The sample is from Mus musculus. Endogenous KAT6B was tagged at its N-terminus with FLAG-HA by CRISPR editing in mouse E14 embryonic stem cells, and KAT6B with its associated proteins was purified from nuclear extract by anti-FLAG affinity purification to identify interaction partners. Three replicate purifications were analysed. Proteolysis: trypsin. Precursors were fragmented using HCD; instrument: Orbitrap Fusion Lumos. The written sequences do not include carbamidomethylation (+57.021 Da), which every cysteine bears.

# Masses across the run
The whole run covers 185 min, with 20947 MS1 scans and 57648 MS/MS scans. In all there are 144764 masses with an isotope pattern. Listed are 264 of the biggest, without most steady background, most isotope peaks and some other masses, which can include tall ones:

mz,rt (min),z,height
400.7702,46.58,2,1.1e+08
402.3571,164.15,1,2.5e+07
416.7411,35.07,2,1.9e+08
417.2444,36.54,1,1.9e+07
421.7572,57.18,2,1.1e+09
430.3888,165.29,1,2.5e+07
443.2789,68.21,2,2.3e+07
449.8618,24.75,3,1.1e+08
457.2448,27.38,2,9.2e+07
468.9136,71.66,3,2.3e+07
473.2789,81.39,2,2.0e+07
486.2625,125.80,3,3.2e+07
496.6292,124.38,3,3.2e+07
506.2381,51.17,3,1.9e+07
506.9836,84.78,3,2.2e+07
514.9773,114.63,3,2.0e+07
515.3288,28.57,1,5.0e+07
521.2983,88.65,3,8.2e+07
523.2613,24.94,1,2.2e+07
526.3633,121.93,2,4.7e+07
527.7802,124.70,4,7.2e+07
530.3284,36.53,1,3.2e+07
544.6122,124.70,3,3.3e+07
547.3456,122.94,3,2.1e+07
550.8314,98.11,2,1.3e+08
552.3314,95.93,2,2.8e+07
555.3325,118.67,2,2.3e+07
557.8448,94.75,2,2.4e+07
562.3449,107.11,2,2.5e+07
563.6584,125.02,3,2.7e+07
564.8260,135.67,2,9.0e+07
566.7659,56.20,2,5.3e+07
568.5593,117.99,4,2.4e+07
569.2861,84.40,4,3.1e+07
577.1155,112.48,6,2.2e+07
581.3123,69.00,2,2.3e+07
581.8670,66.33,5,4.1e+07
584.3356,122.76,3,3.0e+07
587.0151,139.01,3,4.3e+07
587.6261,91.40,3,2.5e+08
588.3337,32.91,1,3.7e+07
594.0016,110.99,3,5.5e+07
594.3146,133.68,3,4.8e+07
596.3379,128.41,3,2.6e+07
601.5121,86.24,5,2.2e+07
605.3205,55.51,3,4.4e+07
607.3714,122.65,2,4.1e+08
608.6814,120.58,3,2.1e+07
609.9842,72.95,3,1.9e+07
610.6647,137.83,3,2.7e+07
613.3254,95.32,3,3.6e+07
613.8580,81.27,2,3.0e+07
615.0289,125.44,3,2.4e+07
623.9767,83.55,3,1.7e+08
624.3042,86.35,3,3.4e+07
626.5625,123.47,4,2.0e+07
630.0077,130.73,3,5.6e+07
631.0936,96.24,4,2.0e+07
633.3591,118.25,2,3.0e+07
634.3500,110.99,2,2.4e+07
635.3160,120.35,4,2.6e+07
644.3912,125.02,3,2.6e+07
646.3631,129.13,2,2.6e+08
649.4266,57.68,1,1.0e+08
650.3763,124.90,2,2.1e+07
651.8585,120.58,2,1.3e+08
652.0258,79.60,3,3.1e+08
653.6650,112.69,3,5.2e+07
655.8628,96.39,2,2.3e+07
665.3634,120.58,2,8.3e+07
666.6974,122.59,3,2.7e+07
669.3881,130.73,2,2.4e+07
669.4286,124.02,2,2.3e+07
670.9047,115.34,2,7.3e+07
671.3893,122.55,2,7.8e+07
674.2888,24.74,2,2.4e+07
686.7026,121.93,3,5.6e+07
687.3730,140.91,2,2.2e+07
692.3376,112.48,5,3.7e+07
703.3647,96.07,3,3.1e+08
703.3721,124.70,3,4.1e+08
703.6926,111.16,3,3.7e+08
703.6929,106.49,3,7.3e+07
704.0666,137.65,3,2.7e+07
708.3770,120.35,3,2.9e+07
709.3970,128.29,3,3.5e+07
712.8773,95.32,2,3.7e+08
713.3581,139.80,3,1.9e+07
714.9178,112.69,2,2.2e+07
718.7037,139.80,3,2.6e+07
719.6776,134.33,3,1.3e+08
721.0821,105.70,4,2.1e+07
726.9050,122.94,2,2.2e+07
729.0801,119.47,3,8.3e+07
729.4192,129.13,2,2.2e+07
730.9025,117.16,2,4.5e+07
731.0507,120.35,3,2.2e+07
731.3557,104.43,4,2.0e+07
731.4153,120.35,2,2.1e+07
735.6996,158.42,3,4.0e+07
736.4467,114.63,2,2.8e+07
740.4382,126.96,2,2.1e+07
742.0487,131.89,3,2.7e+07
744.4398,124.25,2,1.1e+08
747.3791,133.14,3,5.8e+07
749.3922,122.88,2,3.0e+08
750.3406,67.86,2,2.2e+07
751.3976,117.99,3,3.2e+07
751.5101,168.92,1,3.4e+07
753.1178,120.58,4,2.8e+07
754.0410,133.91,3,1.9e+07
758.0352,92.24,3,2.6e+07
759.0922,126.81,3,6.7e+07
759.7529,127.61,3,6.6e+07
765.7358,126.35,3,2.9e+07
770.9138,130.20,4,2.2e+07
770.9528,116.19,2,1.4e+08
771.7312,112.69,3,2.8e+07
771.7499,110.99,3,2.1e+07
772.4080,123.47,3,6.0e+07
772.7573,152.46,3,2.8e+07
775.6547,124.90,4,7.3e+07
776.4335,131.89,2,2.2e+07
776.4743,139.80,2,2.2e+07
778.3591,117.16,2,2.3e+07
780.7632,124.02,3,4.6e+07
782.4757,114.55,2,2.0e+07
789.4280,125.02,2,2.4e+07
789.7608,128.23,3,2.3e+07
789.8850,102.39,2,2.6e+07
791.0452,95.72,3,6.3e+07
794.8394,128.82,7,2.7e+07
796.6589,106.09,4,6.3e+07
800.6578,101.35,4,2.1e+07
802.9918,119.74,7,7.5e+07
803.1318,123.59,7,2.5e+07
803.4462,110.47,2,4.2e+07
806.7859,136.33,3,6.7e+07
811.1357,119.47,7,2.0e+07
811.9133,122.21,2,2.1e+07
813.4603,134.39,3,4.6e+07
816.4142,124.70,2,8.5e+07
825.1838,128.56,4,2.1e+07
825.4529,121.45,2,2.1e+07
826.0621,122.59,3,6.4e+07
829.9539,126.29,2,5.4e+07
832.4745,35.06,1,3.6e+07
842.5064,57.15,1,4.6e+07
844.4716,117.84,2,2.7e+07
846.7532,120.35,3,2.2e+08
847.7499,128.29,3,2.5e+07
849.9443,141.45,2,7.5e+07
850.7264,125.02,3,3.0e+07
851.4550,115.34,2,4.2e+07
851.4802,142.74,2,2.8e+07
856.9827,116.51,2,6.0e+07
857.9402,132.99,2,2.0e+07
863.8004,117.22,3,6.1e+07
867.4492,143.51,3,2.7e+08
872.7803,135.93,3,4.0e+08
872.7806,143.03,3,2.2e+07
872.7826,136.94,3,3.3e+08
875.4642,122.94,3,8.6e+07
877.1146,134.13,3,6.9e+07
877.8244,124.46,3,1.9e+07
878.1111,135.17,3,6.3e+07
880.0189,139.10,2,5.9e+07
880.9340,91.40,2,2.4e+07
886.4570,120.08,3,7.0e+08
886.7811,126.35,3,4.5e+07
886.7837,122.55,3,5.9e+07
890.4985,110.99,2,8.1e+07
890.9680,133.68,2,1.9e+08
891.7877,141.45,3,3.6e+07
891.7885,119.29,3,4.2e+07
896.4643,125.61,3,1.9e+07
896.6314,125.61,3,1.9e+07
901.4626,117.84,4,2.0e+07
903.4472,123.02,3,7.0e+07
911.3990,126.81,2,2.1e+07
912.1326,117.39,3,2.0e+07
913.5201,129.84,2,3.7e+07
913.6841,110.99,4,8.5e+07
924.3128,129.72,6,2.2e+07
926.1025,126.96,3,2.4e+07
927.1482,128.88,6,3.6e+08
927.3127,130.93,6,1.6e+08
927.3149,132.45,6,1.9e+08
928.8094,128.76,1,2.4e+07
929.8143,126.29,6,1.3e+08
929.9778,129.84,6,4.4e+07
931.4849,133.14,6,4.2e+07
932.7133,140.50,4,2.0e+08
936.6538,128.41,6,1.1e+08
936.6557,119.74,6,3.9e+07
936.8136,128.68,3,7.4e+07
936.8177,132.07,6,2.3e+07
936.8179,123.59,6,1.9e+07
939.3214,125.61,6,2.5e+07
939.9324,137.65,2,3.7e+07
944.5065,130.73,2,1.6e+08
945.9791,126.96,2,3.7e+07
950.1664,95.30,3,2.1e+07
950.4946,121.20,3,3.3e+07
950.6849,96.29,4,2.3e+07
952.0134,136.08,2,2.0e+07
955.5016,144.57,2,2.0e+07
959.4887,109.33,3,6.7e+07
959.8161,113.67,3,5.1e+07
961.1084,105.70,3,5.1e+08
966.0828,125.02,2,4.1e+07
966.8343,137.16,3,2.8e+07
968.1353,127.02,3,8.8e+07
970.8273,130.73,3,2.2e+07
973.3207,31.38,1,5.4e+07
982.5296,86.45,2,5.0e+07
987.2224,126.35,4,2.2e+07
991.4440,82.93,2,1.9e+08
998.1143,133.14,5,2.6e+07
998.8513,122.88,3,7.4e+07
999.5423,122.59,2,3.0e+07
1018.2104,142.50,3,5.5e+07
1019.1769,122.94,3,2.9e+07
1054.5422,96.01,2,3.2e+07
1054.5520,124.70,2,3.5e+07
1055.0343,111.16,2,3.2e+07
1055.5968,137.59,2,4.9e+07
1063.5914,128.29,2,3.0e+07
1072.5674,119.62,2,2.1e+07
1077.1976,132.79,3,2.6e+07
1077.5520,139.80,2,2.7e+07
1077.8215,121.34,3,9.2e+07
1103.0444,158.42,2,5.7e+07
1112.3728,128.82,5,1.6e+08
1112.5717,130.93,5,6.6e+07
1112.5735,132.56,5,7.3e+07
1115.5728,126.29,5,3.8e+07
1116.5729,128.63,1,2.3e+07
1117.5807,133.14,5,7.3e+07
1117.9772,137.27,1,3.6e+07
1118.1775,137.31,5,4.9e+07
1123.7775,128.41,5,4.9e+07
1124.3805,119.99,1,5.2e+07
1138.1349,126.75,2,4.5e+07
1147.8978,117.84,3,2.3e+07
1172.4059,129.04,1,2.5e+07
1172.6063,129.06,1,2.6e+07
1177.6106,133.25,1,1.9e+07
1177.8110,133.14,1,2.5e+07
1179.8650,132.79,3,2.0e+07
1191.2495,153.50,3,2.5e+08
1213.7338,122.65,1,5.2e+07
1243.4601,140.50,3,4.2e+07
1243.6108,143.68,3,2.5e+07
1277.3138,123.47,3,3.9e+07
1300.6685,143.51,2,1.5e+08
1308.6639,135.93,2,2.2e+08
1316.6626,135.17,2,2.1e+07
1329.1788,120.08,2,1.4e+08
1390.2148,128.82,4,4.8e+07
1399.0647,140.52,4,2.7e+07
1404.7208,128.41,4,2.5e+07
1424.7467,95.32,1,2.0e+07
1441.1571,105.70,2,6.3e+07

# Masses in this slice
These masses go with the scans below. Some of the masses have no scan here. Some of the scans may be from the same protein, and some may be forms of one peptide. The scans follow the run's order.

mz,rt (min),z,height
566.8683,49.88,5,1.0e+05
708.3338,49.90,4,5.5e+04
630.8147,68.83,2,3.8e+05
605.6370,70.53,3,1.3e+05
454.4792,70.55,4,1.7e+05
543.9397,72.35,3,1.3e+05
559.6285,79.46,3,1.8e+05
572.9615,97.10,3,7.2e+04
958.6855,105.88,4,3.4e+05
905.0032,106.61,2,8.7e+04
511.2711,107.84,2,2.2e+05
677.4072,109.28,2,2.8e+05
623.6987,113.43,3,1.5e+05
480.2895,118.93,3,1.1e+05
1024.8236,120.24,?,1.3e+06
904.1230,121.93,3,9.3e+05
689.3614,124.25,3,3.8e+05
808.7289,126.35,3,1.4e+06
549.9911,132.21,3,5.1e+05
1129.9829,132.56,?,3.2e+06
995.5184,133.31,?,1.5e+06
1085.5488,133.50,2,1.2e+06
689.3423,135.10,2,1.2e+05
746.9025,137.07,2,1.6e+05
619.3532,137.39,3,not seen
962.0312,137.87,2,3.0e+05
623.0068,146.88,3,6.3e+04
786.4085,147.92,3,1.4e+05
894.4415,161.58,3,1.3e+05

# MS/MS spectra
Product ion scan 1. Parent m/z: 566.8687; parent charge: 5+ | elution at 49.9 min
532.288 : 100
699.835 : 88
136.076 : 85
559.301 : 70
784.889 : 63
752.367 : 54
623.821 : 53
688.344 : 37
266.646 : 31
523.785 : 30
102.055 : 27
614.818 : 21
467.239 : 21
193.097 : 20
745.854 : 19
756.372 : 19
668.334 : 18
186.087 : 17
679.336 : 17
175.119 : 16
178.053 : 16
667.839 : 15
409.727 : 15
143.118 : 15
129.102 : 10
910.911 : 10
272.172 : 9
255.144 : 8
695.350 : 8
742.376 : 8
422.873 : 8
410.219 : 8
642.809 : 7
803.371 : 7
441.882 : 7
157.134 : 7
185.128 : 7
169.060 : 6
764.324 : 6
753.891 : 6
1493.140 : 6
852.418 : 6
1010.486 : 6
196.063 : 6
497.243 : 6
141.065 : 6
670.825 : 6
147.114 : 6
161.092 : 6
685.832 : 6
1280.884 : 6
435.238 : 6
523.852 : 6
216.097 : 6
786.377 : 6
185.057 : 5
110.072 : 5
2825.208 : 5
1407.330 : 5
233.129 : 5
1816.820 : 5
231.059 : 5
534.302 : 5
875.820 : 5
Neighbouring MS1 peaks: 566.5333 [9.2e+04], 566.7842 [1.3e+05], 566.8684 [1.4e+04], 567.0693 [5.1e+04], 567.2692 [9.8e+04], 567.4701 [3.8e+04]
Fragment assignments: 175.119 = y1 +R | 409.727 = y6++ | 467.239 = y7++ +D | 523.785 = y8++ +L | 559.301 = y9++ +A | 623.821 = y10++ +E | 688.344 = y11++ +E | 745.854 = y12++ +D | 803.371 = y13++ +D | 910.911 = y15++ +TN | 186.087 = b2 +AN | 272.172 = y4-NH3++ | 614.818 = y10-H2O++ | 679.336 = y11-H2O++ | 169.060 = b2-NH3 | 497.243 = b10-NH3++ | 102.055 = E immonium
Likeliest peptide: ANGNARPETVTNDDEEALDEETKRR
ID confidence: 0.90
From: RNA-binding protein 25 (Rbm25, B2RY56)

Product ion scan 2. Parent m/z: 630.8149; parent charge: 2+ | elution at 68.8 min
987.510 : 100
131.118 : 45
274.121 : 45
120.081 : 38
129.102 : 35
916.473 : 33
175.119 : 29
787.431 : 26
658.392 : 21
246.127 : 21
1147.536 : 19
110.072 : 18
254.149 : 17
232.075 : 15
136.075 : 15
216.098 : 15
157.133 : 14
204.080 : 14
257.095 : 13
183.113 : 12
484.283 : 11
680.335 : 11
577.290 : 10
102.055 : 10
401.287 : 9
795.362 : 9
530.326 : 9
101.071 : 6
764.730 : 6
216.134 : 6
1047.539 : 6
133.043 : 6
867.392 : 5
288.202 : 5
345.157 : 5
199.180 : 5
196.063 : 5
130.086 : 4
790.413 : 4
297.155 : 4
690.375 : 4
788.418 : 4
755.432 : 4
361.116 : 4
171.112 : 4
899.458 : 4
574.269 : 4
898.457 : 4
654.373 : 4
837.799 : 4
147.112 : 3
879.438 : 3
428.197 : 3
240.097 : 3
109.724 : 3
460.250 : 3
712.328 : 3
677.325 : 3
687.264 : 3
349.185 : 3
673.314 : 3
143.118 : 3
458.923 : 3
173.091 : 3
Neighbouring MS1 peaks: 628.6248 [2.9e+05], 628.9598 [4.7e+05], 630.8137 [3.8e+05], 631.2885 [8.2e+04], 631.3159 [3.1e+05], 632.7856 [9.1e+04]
Fragment assignments: 175.119 = y1 +R | 288.202 = y2 +L | 401.287 = y3 +L | 530.326 = y4 +E | 658.392 = y5 +Q | 787.431 = y6 +E | 916.473 = y7 +E | 987.510 = y8 +A | 1147.536 = y9 +C | 574.269 = y9++ | 274.121 = b2 +LC | 345.157 = b3 +A | 898.457 = y7-H2O | 246.127 = a2 | 204.080 = int CA-CO | 232.075 = int CA | 361.116 = int CAE | 101.071 = Q immonium | 102.055 = E immonium | 133.043 = C(cam) immonium | 899.458 = y7-H2O isotope
Likeliest peptide: LCAEEQELLR
ID confidence: 0.99
From: Cell division cycle protein 16 homolog (Cdc16, Q8R349)

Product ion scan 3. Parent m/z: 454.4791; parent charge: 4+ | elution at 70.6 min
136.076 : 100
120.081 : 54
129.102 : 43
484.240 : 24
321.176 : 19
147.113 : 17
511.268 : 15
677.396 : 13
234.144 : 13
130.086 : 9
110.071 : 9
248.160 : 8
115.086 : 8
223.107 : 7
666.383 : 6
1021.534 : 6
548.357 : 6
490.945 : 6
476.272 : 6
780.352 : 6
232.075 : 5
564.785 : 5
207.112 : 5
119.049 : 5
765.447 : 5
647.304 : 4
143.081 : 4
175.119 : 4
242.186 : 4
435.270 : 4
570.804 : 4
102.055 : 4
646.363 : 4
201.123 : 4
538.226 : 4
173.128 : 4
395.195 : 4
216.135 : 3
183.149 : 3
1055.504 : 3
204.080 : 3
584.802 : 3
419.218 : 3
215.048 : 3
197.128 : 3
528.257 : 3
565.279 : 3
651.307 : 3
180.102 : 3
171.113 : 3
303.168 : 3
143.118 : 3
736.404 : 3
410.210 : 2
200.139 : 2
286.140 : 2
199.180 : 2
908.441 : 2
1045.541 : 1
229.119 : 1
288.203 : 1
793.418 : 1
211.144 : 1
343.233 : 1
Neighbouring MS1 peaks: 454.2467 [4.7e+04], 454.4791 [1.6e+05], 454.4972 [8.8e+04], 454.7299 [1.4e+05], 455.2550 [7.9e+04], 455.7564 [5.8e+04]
Fragment assignments: 147.113 = y1 +K | 234.144 = y2 +S | 321.176 = y3 +S | 484.240 = y4 +Y | 647.304 = y5 +Y | 242.186 = b2 +IK | 736.404 = b6 | 793.418 = b7 +G | 1021.534 = b9 +LD | 511.268 = b9++ | 584.802 = b10++ +F | 129.102 = y1-H2O | 130.086 = y1-NH3 | 216.135 = y2-H2O | 303.168 = y3-H2O | 343.233 = a3 | 143.118 = int GL-CO | 171.113 = int GL | 201.123 = int LD-CO | 229.119 = int LD | 286.140 = int DGL | 102.055 = E immonium | 110.071 = H immonium | 120.081 = F immonium | 136.076 = Y immonium
Likeliest peptide: IKEIHDGLDFYYSSK
ID confidence: 0.99
From: 60S ribosomal export protein NMD3 (Nmd3, Q99L48)

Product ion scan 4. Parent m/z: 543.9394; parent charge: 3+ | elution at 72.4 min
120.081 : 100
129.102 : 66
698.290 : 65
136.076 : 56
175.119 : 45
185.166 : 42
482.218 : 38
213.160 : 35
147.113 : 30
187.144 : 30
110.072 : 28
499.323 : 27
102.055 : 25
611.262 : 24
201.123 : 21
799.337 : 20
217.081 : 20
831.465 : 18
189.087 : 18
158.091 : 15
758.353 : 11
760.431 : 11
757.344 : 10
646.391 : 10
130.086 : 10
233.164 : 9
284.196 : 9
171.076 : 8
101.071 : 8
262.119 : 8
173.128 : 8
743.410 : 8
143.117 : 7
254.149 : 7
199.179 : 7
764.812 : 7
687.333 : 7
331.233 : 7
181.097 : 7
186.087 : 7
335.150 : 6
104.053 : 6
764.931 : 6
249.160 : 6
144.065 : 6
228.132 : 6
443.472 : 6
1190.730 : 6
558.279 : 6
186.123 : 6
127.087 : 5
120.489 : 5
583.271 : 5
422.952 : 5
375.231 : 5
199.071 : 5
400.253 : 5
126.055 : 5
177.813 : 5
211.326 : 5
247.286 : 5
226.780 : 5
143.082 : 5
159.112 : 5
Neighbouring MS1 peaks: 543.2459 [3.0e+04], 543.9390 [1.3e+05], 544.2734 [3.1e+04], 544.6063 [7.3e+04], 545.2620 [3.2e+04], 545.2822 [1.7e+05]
Fragment assignments: 175.119 = y1 +R | 335.150 = y2 +C | 482.218 = y3 +F | 611.262 = y4 +E | 698.290 = y5 +S | 799.337 = y6 +T | 186.123 = b2 +KG | 400.253 = b4 +TI | 499.323 = b5 +V | 646.391 = b6 +F | 760.431 = b7 +N | 831.465 = b8 +A | 158.091 = y1-NH3 | 743.410 = b7-NH3 | 102.055 = E immonium | 120.081 = F immonium
Likeliest peptide: KGTIVFNATSEFCR
ID confidence: 0.99
From: U4/U6.U5 tri-snRNP-associated protein 1 (Sart1, Q9Z315)

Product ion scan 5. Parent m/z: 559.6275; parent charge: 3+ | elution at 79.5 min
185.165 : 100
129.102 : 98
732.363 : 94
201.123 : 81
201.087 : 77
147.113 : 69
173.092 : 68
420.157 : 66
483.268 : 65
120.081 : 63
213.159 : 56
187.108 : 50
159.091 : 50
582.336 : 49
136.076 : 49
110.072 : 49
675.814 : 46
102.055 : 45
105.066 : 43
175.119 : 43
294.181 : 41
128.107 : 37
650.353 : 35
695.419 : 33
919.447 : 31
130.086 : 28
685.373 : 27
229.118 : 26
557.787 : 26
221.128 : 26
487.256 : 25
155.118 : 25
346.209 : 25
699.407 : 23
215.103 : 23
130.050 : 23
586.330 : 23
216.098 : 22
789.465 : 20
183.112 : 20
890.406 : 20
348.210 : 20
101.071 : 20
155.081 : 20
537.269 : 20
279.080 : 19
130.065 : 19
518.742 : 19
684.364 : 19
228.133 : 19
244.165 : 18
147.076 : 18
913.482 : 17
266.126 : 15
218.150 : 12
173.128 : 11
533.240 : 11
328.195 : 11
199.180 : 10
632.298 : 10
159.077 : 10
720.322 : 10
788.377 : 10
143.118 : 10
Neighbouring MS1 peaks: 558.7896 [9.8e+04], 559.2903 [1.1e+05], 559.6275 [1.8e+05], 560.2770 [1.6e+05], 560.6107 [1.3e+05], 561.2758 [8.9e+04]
Fragment assignments: none made
Likeliest peptide: none found

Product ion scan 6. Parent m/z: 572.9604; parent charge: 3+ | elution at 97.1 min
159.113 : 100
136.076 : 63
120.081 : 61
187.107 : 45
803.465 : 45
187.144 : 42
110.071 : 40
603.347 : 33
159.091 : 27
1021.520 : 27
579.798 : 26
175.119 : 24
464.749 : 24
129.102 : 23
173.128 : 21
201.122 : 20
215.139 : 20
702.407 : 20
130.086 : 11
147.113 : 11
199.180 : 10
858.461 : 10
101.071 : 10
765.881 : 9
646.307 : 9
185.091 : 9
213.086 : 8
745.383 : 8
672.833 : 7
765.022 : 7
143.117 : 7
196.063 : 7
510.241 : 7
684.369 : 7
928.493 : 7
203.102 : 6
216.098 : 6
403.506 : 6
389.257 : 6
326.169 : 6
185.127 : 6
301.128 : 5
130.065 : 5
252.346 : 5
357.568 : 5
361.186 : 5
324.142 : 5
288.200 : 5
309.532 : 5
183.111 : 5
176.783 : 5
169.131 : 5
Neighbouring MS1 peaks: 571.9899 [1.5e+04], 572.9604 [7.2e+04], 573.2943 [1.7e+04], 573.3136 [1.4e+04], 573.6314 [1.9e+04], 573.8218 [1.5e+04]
Fragment assignments: 175.119 = y1 +R | 646.307 = y5 | 745.383 = y6 +V | 858.461 = y7 +L | 1021.520 = y8 +Y | 579.798 = y9++ +H | 672.833 = y10++ +W | 765.881 = y12++ +VS | 187.107 = b2 +SV | 159.113 = a2 | 301.128 = int HY | 324.142 = int WH | 510.241 = int VSWH | 110.071 = H immonium | 136.076 = Y immonium | 159.091 = W immonium
Likeliest peptide: SVVSWHYLVNEIDR
ID confidence: 0.99
From: Dystonin (Dst, Q91ZU6)

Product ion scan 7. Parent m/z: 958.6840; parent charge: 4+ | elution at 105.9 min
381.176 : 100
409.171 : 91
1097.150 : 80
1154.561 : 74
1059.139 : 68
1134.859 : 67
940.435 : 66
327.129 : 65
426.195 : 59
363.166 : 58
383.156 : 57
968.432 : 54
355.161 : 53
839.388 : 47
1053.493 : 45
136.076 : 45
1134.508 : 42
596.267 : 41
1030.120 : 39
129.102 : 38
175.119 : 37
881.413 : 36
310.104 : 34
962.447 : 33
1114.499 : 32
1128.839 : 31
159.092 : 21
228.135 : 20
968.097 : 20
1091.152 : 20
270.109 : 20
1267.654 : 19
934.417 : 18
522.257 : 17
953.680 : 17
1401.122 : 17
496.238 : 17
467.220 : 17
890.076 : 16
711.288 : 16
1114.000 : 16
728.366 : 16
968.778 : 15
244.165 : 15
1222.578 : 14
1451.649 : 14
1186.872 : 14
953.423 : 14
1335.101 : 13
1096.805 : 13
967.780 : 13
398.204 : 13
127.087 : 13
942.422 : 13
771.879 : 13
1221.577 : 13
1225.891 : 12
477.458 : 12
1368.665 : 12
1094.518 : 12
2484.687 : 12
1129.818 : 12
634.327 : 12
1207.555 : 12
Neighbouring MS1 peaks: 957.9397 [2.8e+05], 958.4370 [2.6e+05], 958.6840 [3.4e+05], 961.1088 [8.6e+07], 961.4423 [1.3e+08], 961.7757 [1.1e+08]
Fragment assignments: none made
Likeliest peptide: none found

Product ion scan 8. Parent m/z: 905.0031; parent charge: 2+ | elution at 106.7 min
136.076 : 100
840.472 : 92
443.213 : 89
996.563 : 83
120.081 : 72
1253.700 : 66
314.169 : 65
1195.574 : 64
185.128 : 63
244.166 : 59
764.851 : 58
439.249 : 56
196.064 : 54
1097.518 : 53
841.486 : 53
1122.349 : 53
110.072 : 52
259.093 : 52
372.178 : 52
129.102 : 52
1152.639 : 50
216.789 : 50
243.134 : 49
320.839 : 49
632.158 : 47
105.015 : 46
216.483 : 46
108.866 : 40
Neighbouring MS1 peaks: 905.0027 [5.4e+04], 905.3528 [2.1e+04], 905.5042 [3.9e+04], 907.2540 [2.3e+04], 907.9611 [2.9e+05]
Fragment assignments: 244.166 = y2 +PK | 840.472 = y8 | 996.563 = y10 +GV | 1152.639 = y12 +GV | 1253.700 = y13 +T | 185.128 = b2 +AI | 314.169 = b3 +E | 443.213 = b4 +E | 129.102 = y1-H2O
Likeliest peptide: AIEEITGVGVPELVSAPK
ID confidence: 0.90
From: Fanconi anemia group D2 protein homolog (Fancd2, Q80V62)

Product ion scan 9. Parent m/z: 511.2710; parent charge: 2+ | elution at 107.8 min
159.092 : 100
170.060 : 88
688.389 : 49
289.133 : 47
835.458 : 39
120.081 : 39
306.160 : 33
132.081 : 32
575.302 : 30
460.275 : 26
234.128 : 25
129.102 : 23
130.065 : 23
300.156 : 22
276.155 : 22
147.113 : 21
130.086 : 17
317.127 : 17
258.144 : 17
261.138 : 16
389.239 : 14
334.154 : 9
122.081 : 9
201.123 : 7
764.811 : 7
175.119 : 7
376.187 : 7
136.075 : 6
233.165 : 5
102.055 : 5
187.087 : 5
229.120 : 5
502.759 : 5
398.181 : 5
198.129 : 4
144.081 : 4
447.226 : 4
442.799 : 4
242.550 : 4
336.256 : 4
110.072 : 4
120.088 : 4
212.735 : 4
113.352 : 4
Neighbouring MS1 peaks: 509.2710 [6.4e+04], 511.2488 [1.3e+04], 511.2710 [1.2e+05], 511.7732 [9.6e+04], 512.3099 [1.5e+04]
Fragment assignments: 147.113 = y1 +K | 276.155 = y2 +E | 389.239 = y3 +L | 460.275 = y4 +A | 575.302 = y5 +D | 688.389 = y6 +L | 835.458 = y7 +F | 334.154 = b2 +WF | 129.102 = y1-H2O | 130.086 = y1-NH3 | 258.144 = y2-H2O | 306.160 = a2 | 502.759 = p-NH3++ | 201.123 = int LD-CO | 229.120 = int LD | 300.156 = int LDA | 376.187 = int FLD | 447.226 = int FLDA | 102.055 = E immonium | 120.081 = F immonium | 159.092 = W immonium
Likeliest peptide: WFLDALEK
ID confidence: 0.99
From: Cell division cycle protein 16 homolog (Cdc16, Q8R349)

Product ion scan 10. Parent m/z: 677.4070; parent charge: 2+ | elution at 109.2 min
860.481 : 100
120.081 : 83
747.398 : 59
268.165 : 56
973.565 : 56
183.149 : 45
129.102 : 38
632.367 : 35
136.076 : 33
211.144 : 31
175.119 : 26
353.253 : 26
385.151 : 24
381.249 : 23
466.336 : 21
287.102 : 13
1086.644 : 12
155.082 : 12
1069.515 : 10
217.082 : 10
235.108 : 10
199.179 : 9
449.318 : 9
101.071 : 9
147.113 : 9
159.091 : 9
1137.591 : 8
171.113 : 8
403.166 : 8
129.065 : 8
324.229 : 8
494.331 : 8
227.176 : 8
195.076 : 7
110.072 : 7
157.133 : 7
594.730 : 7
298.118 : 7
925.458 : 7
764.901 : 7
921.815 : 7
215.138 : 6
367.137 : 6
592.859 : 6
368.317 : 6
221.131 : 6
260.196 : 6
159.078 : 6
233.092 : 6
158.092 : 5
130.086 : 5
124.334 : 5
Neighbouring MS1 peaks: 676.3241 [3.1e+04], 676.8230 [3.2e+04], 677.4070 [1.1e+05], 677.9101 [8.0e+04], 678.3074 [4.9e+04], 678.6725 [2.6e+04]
Fragment assignments: 175.119 = y1 +R | 632.367 = y6 | 747.398 = y7 +D | 860.481 = y8 +L | 973.565 = y9 +L | 1086.644 = y10 +L | 171.113 = b2 +LG | 268.165 = b3 +P | 381.249 = b4 +L | 494.331 = b5 +L | 158.092 = y1-NH3 | 353.253 = a4 | 466.336 = a5 | 155.082 = int GP | 183.149 = int PL-CO | 199.179 = int LL-CO | 211.144 = int PL | 227.176 = int LL | 324.229 = int PLL
Likeliest peptide: LGPLLLDSSLAVR
ID confidence: 0.99
From: HEAT repeat-containing protein 3 (Heatr3, Q8BQM4)

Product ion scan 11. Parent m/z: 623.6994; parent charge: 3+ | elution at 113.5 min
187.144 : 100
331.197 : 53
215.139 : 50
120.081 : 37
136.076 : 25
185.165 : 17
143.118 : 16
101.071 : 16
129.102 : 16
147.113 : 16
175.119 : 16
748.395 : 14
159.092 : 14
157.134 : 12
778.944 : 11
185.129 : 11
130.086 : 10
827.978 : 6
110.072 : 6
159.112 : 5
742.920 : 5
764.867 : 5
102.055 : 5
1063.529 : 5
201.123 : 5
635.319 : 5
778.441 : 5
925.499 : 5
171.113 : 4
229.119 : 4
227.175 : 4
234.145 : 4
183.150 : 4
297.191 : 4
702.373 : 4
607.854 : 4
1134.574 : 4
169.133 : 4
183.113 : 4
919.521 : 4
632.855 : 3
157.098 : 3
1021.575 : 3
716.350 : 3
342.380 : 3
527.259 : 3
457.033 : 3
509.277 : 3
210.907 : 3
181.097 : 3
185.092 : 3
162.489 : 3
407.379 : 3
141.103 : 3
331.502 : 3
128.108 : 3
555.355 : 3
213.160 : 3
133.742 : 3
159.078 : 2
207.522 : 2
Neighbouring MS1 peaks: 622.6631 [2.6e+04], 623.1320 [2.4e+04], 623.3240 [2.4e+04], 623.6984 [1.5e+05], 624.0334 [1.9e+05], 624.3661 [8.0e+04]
Fragment assignments: 147.113 = y1 +K | 234.145 = y2 +S | 331.197 = y3 +P | 742.920 = y13++ | 778.441 = y14++ +A | 827.978 = y15++ +V | 215.139 = b2 +TL | 129.102 = y1-H2O | 130.086 = y1-NH3 | 157.098 = y3-H2O++ | 187.144 = a2 | 143.118 = int VA-CO | 171.113 = int VA | 185.092 = int PS | 185.165 = int LV-CO | 201.123 = int DI-CO | 213.160 = int LV | 227.175 = int II | 229.119 = int DI | 159.092 = W immonium
Likeliest peptide: TLVAGTIWNLKDIIPSK
ID confidence: 0.90
From: HEAT repeat-containing protein 3 (Heatr3, Q8BQM4)

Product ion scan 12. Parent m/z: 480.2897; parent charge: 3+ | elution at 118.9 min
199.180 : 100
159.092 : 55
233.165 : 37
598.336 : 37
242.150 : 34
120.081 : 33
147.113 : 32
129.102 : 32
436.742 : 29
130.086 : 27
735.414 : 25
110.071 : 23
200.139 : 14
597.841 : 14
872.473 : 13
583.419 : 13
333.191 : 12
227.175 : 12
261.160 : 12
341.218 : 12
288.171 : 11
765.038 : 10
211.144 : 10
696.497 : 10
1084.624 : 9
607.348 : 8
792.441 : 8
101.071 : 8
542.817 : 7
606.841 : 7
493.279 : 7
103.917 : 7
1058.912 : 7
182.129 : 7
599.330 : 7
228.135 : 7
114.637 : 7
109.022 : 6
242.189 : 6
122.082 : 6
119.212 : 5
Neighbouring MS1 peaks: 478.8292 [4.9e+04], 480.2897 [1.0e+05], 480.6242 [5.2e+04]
Fragment assignments: 147.113 = y1 +K | 333.191 = y2 +W | 735.414 = y6 | 872.473 = y7 +H | 436.742 = y7++ | 493.279 = y8++ +L | 1084.624 = y9 +V | 542.817 = y9++ | 606.841 = y10++ +Q | 227.175 = b2 +LL | 129.102 = y1-H2O | 130.086 = y1-NH3 | 598.336 = y10-NH3++ | 199.180 = a2 | 200.139 = int QV-CO | 228.135 = int QV | 233.165 = int LF-CO | 242.150 = int LQ | 261.160 = int LF | 341.218 = int LQV | 101.071 = Q immonium | 110.071 = H immonium | 120.081 = F immonium | 159.092 = W immonium
Likeliest peptide: LLQVLHALFAWK
ID confidence: 0.99
From: Fanconi anemia group D2 protein homolog (Fancd2, Q80V62)

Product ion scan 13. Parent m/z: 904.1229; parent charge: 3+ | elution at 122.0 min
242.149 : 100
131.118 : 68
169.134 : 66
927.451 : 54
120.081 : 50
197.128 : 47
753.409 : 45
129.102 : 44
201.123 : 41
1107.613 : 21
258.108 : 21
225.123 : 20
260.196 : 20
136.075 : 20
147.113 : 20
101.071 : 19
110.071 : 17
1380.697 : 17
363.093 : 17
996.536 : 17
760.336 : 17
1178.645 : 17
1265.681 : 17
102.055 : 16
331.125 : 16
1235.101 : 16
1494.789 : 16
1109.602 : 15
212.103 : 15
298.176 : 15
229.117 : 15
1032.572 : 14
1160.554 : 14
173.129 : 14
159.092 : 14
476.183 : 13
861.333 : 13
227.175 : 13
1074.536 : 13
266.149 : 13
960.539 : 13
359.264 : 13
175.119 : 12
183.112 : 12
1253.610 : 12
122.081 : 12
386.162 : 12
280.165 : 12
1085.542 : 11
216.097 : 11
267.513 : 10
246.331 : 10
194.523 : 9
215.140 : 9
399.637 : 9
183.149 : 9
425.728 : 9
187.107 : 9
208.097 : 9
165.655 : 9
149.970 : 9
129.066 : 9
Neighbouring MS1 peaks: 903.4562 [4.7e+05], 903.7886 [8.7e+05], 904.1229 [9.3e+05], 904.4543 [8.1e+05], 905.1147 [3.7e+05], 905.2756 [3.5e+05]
Fragment assignments: 147.113 = y1 +K | 260.196 = y2 +L | 359.264 = y3 +V | 960.539 = y8 | 1107.613 = y9 +F | 1178.645 = y10 +A | 1265.681 = y11 +S | 1380.697 = y12 +D | 996.536 = y17++ | 242.149 = b2 +IQ | 129.102 = y1-H2O | 225.123 = b2-NH3 | 331.125 = int QSD | 363.093 = int SDC | 386.162 = int QEQ | 101.071 = Q immonium | 102.055 = E immonium | 110.071 = H immonium | 120.081 = F immonium | 136.075 = Y immonium
Likeliest peptide: IQSDCIQEQLLDSAFSTHYLVLK isolated at M+2
ID confidence: 0.85
From: Fanconi anemia group D2 protein homolog (Fancd2, Q80V62)

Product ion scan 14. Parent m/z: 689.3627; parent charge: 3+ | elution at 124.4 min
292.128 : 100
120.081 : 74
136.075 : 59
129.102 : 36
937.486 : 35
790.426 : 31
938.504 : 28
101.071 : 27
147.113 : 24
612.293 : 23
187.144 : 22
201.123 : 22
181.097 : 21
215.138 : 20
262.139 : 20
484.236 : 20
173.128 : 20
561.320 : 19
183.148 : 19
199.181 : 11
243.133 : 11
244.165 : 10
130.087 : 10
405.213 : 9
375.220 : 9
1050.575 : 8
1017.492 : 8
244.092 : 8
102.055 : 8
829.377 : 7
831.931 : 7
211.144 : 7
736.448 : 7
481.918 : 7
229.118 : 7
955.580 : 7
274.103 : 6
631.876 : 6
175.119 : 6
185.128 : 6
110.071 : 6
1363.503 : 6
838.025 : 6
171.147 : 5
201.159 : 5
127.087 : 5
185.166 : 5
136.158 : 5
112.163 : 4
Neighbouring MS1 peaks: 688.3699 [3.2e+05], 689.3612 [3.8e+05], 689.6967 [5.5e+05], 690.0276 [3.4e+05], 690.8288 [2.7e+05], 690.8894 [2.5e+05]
Fragment assignments: 147.113 = y1 +K | 262.139 = y2 +D | 375.220 = y3 +L | 561.320 = y5 +SV | 790.426 = y7 +TQ | 937.486 = y8 +F | 1050.575 = y9 +L | 292.128 = b2 +YQ | 405.213 = b3 +I | 129.102 = y1-H2O | 130.087 = y1-NH3 | 173.128 = int LS-CO | 183.148 = int IP-CO | 201.123 = int LS | 211.144 = int IP | 229.118 = int LD | 244.092 = int DQ | 274.103 = int SAD | 484.236 = int PLSAD | 612.293 = int PLSADQ | 101.071 = Q immonium | 120.081 = F immonium | 136.075 = Y immonium
Likeliest peptide: YQIPLSADQLFTQSVLDK
ID confidence: 0.99
From: Probable helicase with zinc finger domain (Helz, Q6DFV5)

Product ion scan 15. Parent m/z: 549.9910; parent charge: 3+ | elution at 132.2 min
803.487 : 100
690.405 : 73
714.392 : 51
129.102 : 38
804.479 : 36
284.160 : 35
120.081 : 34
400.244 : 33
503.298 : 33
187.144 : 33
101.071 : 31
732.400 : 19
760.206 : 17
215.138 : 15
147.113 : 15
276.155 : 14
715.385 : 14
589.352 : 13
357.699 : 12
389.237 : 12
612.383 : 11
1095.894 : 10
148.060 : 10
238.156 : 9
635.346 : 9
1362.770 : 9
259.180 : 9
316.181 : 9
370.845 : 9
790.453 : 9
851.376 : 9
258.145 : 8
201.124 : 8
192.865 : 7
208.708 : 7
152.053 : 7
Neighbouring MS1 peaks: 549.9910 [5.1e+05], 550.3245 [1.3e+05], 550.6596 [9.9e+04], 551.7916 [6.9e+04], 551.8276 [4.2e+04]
Fragment assignments: 147.113 = y1 +K | 276.155 = y2 +E | 389.237 = y3 +I | 589.352 = y5 +SL | 690.405 = y6 +T | 803.487 = y7 +L | 503.298 = b4 | 316.181 = b5++ +Q | 732.400 = b6 +T | 129.102 = y1-H2O | 258.145 = y2-H2O | 714.392 = b6-H2O | 715.385 = b6-NH3 | 357.699 = b6-H2O++ | 187.144 = int TI-CO | 201.124 = int SL | 215.138 = int TI | 101.071 = Q immonium | 120.081 = F immonium
Likeliest peptide: KNFIQTILTSLIEK
ID confidence: 0.99
From: Transformation/transcription domain-associated protein (Trrap, A0A1D5RLL4)

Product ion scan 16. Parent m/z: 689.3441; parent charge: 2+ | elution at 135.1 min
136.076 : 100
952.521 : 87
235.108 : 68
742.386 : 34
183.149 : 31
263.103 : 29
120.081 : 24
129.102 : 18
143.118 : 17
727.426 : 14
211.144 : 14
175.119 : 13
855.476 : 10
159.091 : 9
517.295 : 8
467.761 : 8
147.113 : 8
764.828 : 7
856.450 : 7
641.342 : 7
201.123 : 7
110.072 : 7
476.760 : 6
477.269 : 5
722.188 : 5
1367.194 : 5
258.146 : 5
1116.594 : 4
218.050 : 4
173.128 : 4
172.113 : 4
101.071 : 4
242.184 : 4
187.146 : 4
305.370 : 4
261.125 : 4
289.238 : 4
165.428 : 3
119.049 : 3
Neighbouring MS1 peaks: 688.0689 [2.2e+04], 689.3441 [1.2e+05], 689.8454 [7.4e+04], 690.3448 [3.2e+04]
Fragment assignments: 175.119 = y1 +R | 641.342 = y5 | 742.386 = y6 +T | 855.476 = y7 +L | 952.521 = y8 +P | 476.760 = y8++ | 263.103 = b2 +DF | 467.761 = y8-H2O++ | 235.108 = a2 | 183.149 = int PL-CO | 211.144 = int PL | 261.125 = int YP | 120.081 = F immonium | 136.076 = Y immonium
Likeliest peptide: DFYPLTFFTAR
ID confidence: 0.99
From: Probable helicase with zinc finger domain (Helz, Q6DFV5)

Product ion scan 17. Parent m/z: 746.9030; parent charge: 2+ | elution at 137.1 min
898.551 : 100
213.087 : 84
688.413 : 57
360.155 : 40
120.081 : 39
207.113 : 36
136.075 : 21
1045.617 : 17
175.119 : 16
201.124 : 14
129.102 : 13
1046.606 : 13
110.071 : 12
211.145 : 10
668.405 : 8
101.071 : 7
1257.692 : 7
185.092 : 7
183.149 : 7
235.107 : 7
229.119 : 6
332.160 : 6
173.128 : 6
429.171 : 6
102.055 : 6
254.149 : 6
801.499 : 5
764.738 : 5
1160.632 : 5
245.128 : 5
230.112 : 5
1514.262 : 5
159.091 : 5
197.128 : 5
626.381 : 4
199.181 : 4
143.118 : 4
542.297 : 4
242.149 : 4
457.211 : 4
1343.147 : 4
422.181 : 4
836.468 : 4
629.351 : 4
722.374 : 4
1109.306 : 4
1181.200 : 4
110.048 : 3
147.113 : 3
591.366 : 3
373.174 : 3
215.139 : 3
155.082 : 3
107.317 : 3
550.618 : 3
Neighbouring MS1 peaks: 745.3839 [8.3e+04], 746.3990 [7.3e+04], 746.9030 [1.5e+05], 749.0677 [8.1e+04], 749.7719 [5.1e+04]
Fragment assignments: none made
Likeliest peptide: unassigned

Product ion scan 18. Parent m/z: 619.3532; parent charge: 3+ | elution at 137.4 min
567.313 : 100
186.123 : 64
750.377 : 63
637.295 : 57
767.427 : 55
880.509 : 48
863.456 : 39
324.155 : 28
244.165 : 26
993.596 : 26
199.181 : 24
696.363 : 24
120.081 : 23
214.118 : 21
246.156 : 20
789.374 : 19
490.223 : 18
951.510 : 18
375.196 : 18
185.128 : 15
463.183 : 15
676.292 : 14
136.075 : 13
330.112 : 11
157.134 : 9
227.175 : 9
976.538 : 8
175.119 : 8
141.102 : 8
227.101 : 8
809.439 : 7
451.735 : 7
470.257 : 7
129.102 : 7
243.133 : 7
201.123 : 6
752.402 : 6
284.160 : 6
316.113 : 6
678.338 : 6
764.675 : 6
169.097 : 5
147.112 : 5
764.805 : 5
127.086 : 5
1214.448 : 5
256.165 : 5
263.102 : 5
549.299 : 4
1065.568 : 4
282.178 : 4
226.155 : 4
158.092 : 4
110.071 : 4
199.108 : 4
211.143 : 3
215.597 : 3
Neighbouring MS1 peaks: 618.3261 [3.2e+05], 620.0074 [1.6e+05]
Fragment assignments: 175.119 = y1 +R | 246.156 = y2 +A | 375.196 = y3 +E | 490.223 = y4 +D | 637.295 = y5 +F | 750.377 = y6 +L | 863.456 = y7 +I | 976.538 = y8 +L | 767.427 = b7 | 880.509 = b8 +I | 993.596 = b9 +L | 158.092 = y1-NH3 | 157.134 = int LA-CO | 185.128 = int LA | 199.181 = int IL-CO | 211.143 = int PL | 227.175 = int IL | 243.133 = int IE | 263.102 = int FD | 282.178 = int PLA | 316.113 = int DEA | 463.183 = int FDEA | 120.081 = F immonium
Likeliest peptide: KIEDPLAILILFDEAR
ID confidence: 0.99
From: Krev interaction trapped protein 1 (Krit1, Q6S5J6)

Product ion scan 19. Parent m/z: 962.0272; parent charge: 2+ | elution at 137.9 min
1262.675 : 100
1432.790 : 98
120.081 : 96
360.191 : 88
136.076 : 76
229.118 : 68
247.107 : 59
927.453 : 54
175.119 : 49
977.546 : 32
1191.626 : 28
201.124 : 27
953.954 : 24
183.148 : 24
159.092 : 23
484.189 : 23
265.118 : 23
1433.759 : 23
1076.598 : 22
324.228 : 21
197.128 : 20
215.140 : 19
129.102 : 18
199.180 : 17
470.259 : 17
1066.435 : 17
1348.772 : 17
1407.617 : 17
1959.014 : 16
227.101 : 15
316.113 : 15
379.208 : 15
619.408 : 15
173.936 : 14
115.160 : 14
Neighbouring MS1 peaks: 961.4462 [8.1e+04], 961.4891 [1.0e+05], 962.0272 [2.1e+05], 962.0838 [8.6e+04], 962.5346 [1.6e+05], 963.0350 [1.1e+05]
Fragment assignments: 175.119 = y1 +R | 977.546 = y8 | 1076.598 = y9 +V | 1191.626 = y10 +D | 1262.675 = y11 +A | 1432.790 = y13 +GL | 265.118 = b2 +YT | 247.107 = b2-H2O | 360.191 = b3-H2O | 197.128 = int TL-H2O | 201.124 = int VE-CO | 215.140 = int TL | 229.118 = int VE | 136.076 = Y immonium
Likeliest peptide: YTLLGLADVEANYLIVR
ID confidence: 0.90
From: Solute carrier family 35 member F2 (Slc35f2, Q7TML3)

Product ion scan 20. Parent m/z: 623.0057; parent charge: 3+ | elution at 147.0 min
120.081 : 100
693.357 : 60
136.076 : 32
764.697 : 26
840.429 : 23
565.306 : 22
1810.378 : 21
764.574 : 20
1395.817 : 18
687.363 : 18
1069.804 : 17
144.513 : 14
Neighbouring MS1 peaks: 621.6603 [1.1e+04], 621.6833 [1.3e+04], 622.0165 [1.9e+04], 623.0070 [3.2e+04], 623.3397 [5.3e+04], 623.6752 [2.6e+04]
Fragment assignments: 565.306 = y4 | 693.357 = y5 +Q | 840.429 = y6 +F | 687.363 = b6 | 120.081 = F immonium | 136.076 = Y immonium
Likeliest peptide: LPYELAINIFQYLNR
ID confidence: 0.90
From: F-box/WD repeat-containing protein 8 (Fbxw8, Q8BIA4)

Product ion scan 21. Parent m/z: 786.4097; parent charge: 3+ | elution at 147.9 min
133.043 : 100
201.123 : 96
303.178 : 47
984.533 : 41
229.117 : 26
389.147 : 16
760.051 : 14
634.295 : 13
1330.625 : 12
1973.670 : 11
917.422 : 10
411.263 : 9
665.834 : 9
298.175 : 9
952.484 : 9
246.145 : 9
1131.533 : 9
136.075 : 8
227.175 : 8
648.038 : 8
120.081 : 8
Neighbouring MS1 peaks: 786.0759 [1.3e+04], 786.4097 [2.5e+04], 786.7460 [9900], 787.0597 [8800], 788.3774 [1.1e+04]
Fragment assignments: 303.178 = y2 +QR | 917.422 = y7 | 1131.533 = y9 +TL | 1330.625 = y11 +AQ | 665.834 = y11++ | 229.117 = b2 +DI | 389.147 = b3 +C | 201.123 = a2 | 227.175 = int IL | 298.175 = int PSI | 120.081 = F immonium | 133.043 = C(cam) immonium
Likeliest peptide: DICPSILLLAQTLFHSQDQR isolated at M+2
ID confidence: 0.90
From: Fanconi anemia group D2 protein homolog (Fancd2, Q80V62)

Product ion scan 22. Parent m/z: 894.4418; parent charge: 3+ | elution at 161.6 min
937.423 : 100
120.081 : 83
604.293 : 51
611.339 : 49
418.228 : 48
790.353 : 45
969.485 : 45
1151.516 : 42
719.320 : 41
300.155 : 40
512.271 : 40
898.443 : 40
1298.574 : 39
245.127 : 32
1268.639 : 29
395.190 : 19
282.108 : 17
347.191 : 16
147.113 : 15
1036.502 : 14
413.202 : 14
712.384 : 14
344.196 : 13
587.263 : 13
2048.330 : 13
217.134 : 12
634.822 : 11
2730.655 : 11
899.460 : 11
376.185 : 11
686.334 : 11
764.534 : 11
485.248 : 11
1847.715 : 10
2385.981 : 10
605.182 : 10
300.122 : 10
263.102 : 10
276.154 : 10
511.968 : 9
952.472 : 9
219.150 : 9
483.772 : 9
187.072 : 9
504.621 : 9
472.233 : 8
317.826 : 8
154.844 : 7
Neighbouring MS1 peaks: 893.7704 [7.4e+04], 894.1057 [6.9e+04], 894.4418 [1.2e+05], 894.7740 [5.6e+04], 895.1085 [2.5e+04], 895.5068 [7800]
Fragment assignments: 147.113 = y1 +K | 276.154 = y2 +E | 347.191 = y3 +A | 418.228 = y4 +A | 604.293 = y6 +GE | 719.320 = y7 +D | 790.353 = y8 +A | 937.423 = y9 +F | 1036.502 = y10 +V | 1151.516 = y11 +D | 1298.574 = y12 +F | 300.122 = b3 +DPS | 413.202 = b4 +L | 512.271 = b5 +V | 611.339 = b6 +V | 712.384 = b7 +T | 898.443 = b9 +GE | 969.485 = b10 +A | 1268.639 = b13 +LDA | 587.263 = y6-NH3 | 282.108 = b3-H2O | 395.190 = b4-H2O | 187.072 = int GE | 263.102 = int FD | 300.155 = int ALD | 376.185 = int LFD | 120.081 = F immonium
Likeliest peptide: DPSLVVTGEALDALFDVFADGEAAEK isolated at M+2
ID confidence: 0.99
From: HEAT repeat-containing protein 3 (Heatr3, Q8BQM4)

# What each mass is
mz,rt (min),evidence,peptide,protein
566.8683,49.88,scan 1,ANGNARPETVTNDDEEALDEETKRR,Rbm25
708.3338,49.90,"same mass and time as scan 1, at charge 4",ANGNARPETVTNDDEEALDEETKRR,Rbm25
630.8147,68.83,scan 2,LCAEEQELLR,Cdc16
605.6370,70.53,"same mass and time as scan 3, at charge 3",IKEIHDGLDFYYSSK,Nmd3
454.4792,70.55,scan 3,IKEIHDGLDFYYSSK,Nmd3
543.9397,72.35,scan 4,KGTIVFNATSEFCR,Sart1
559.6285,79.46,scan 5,unknown,-
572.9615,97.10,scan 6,SVVSWHYLVNEIDR,Dst
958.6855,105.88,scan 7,unknown,-
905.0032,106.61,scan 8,AIEEITGVGVPELVSAPK,Fancd2
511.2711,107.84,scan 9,WFLDALEK,Cdc16
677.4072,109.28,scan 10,LGPLLLDSSLAVR,Heatr3
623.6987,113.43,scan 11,TLVAGTIWNLKDIIPSK,Heatr3
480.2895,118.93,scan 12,LLQVLHALFAWK,Fancd2
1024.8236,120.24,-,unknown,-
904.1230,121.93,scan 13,IQSDCIQEQLLDSAFSTHYLVLK isolated at M+2,Fancd2
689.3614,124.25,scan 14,YQIPLSADQLFTQSVLDK,Helz
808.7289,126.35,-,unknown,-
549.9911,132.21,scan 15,KNFIQTILTSLIEK,Trrap
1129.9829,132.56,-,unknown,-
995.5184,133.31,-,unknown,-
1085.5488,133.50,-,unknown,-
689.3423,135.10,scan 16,DFYPLTFFTAR,Helz
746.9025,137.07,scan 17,unknown,-
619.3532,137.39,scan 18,KIEDPLAILILFDEAR,Krit1
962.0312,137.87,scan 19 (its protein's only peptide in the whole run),YTLLGLADVEANYLIVR,Slc35f2 (rests on one peptide)
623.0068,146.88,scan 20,LPYELAINIFQYLNR,Fbxw8
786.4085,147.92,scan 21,DICPSILLLAQTLFHSQDQR isolated at M+2,Fancd2
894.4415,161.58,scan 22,DPSLVVTGEALDALFDVFADGEAAEK isolated at M+2,Heatr3

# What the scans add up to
- Scans 2 and 9: 2 peptides of Cell division cycle protein 16 homolog (Cdc16, Q8R349). These scans cover residues 193-202 and 424-431 of its 620 residues.
- Scans 8, 12, 13 and 21: 4 peptides of Fanconi anemia group D2 protein homolog (Fancd2, Q80V62). These scans cover residues 405-447, 1063-1074 and 1197-1214 of its 1450 residues.
- Scans 10, 11 and 22: 3 peptides of HEAT repeat-containing protein 3 (Heatr3, Q8BQM4). These scans cover residues 84-96, 250-266 and 593-618 of its 679 residues.
- Scans 14 and 16: 2 peptides of Probable helicase with zinc finger domain (Helz, Q6DFV5). These scans cover residues 432-449 and 896-906 of its 1964 residues.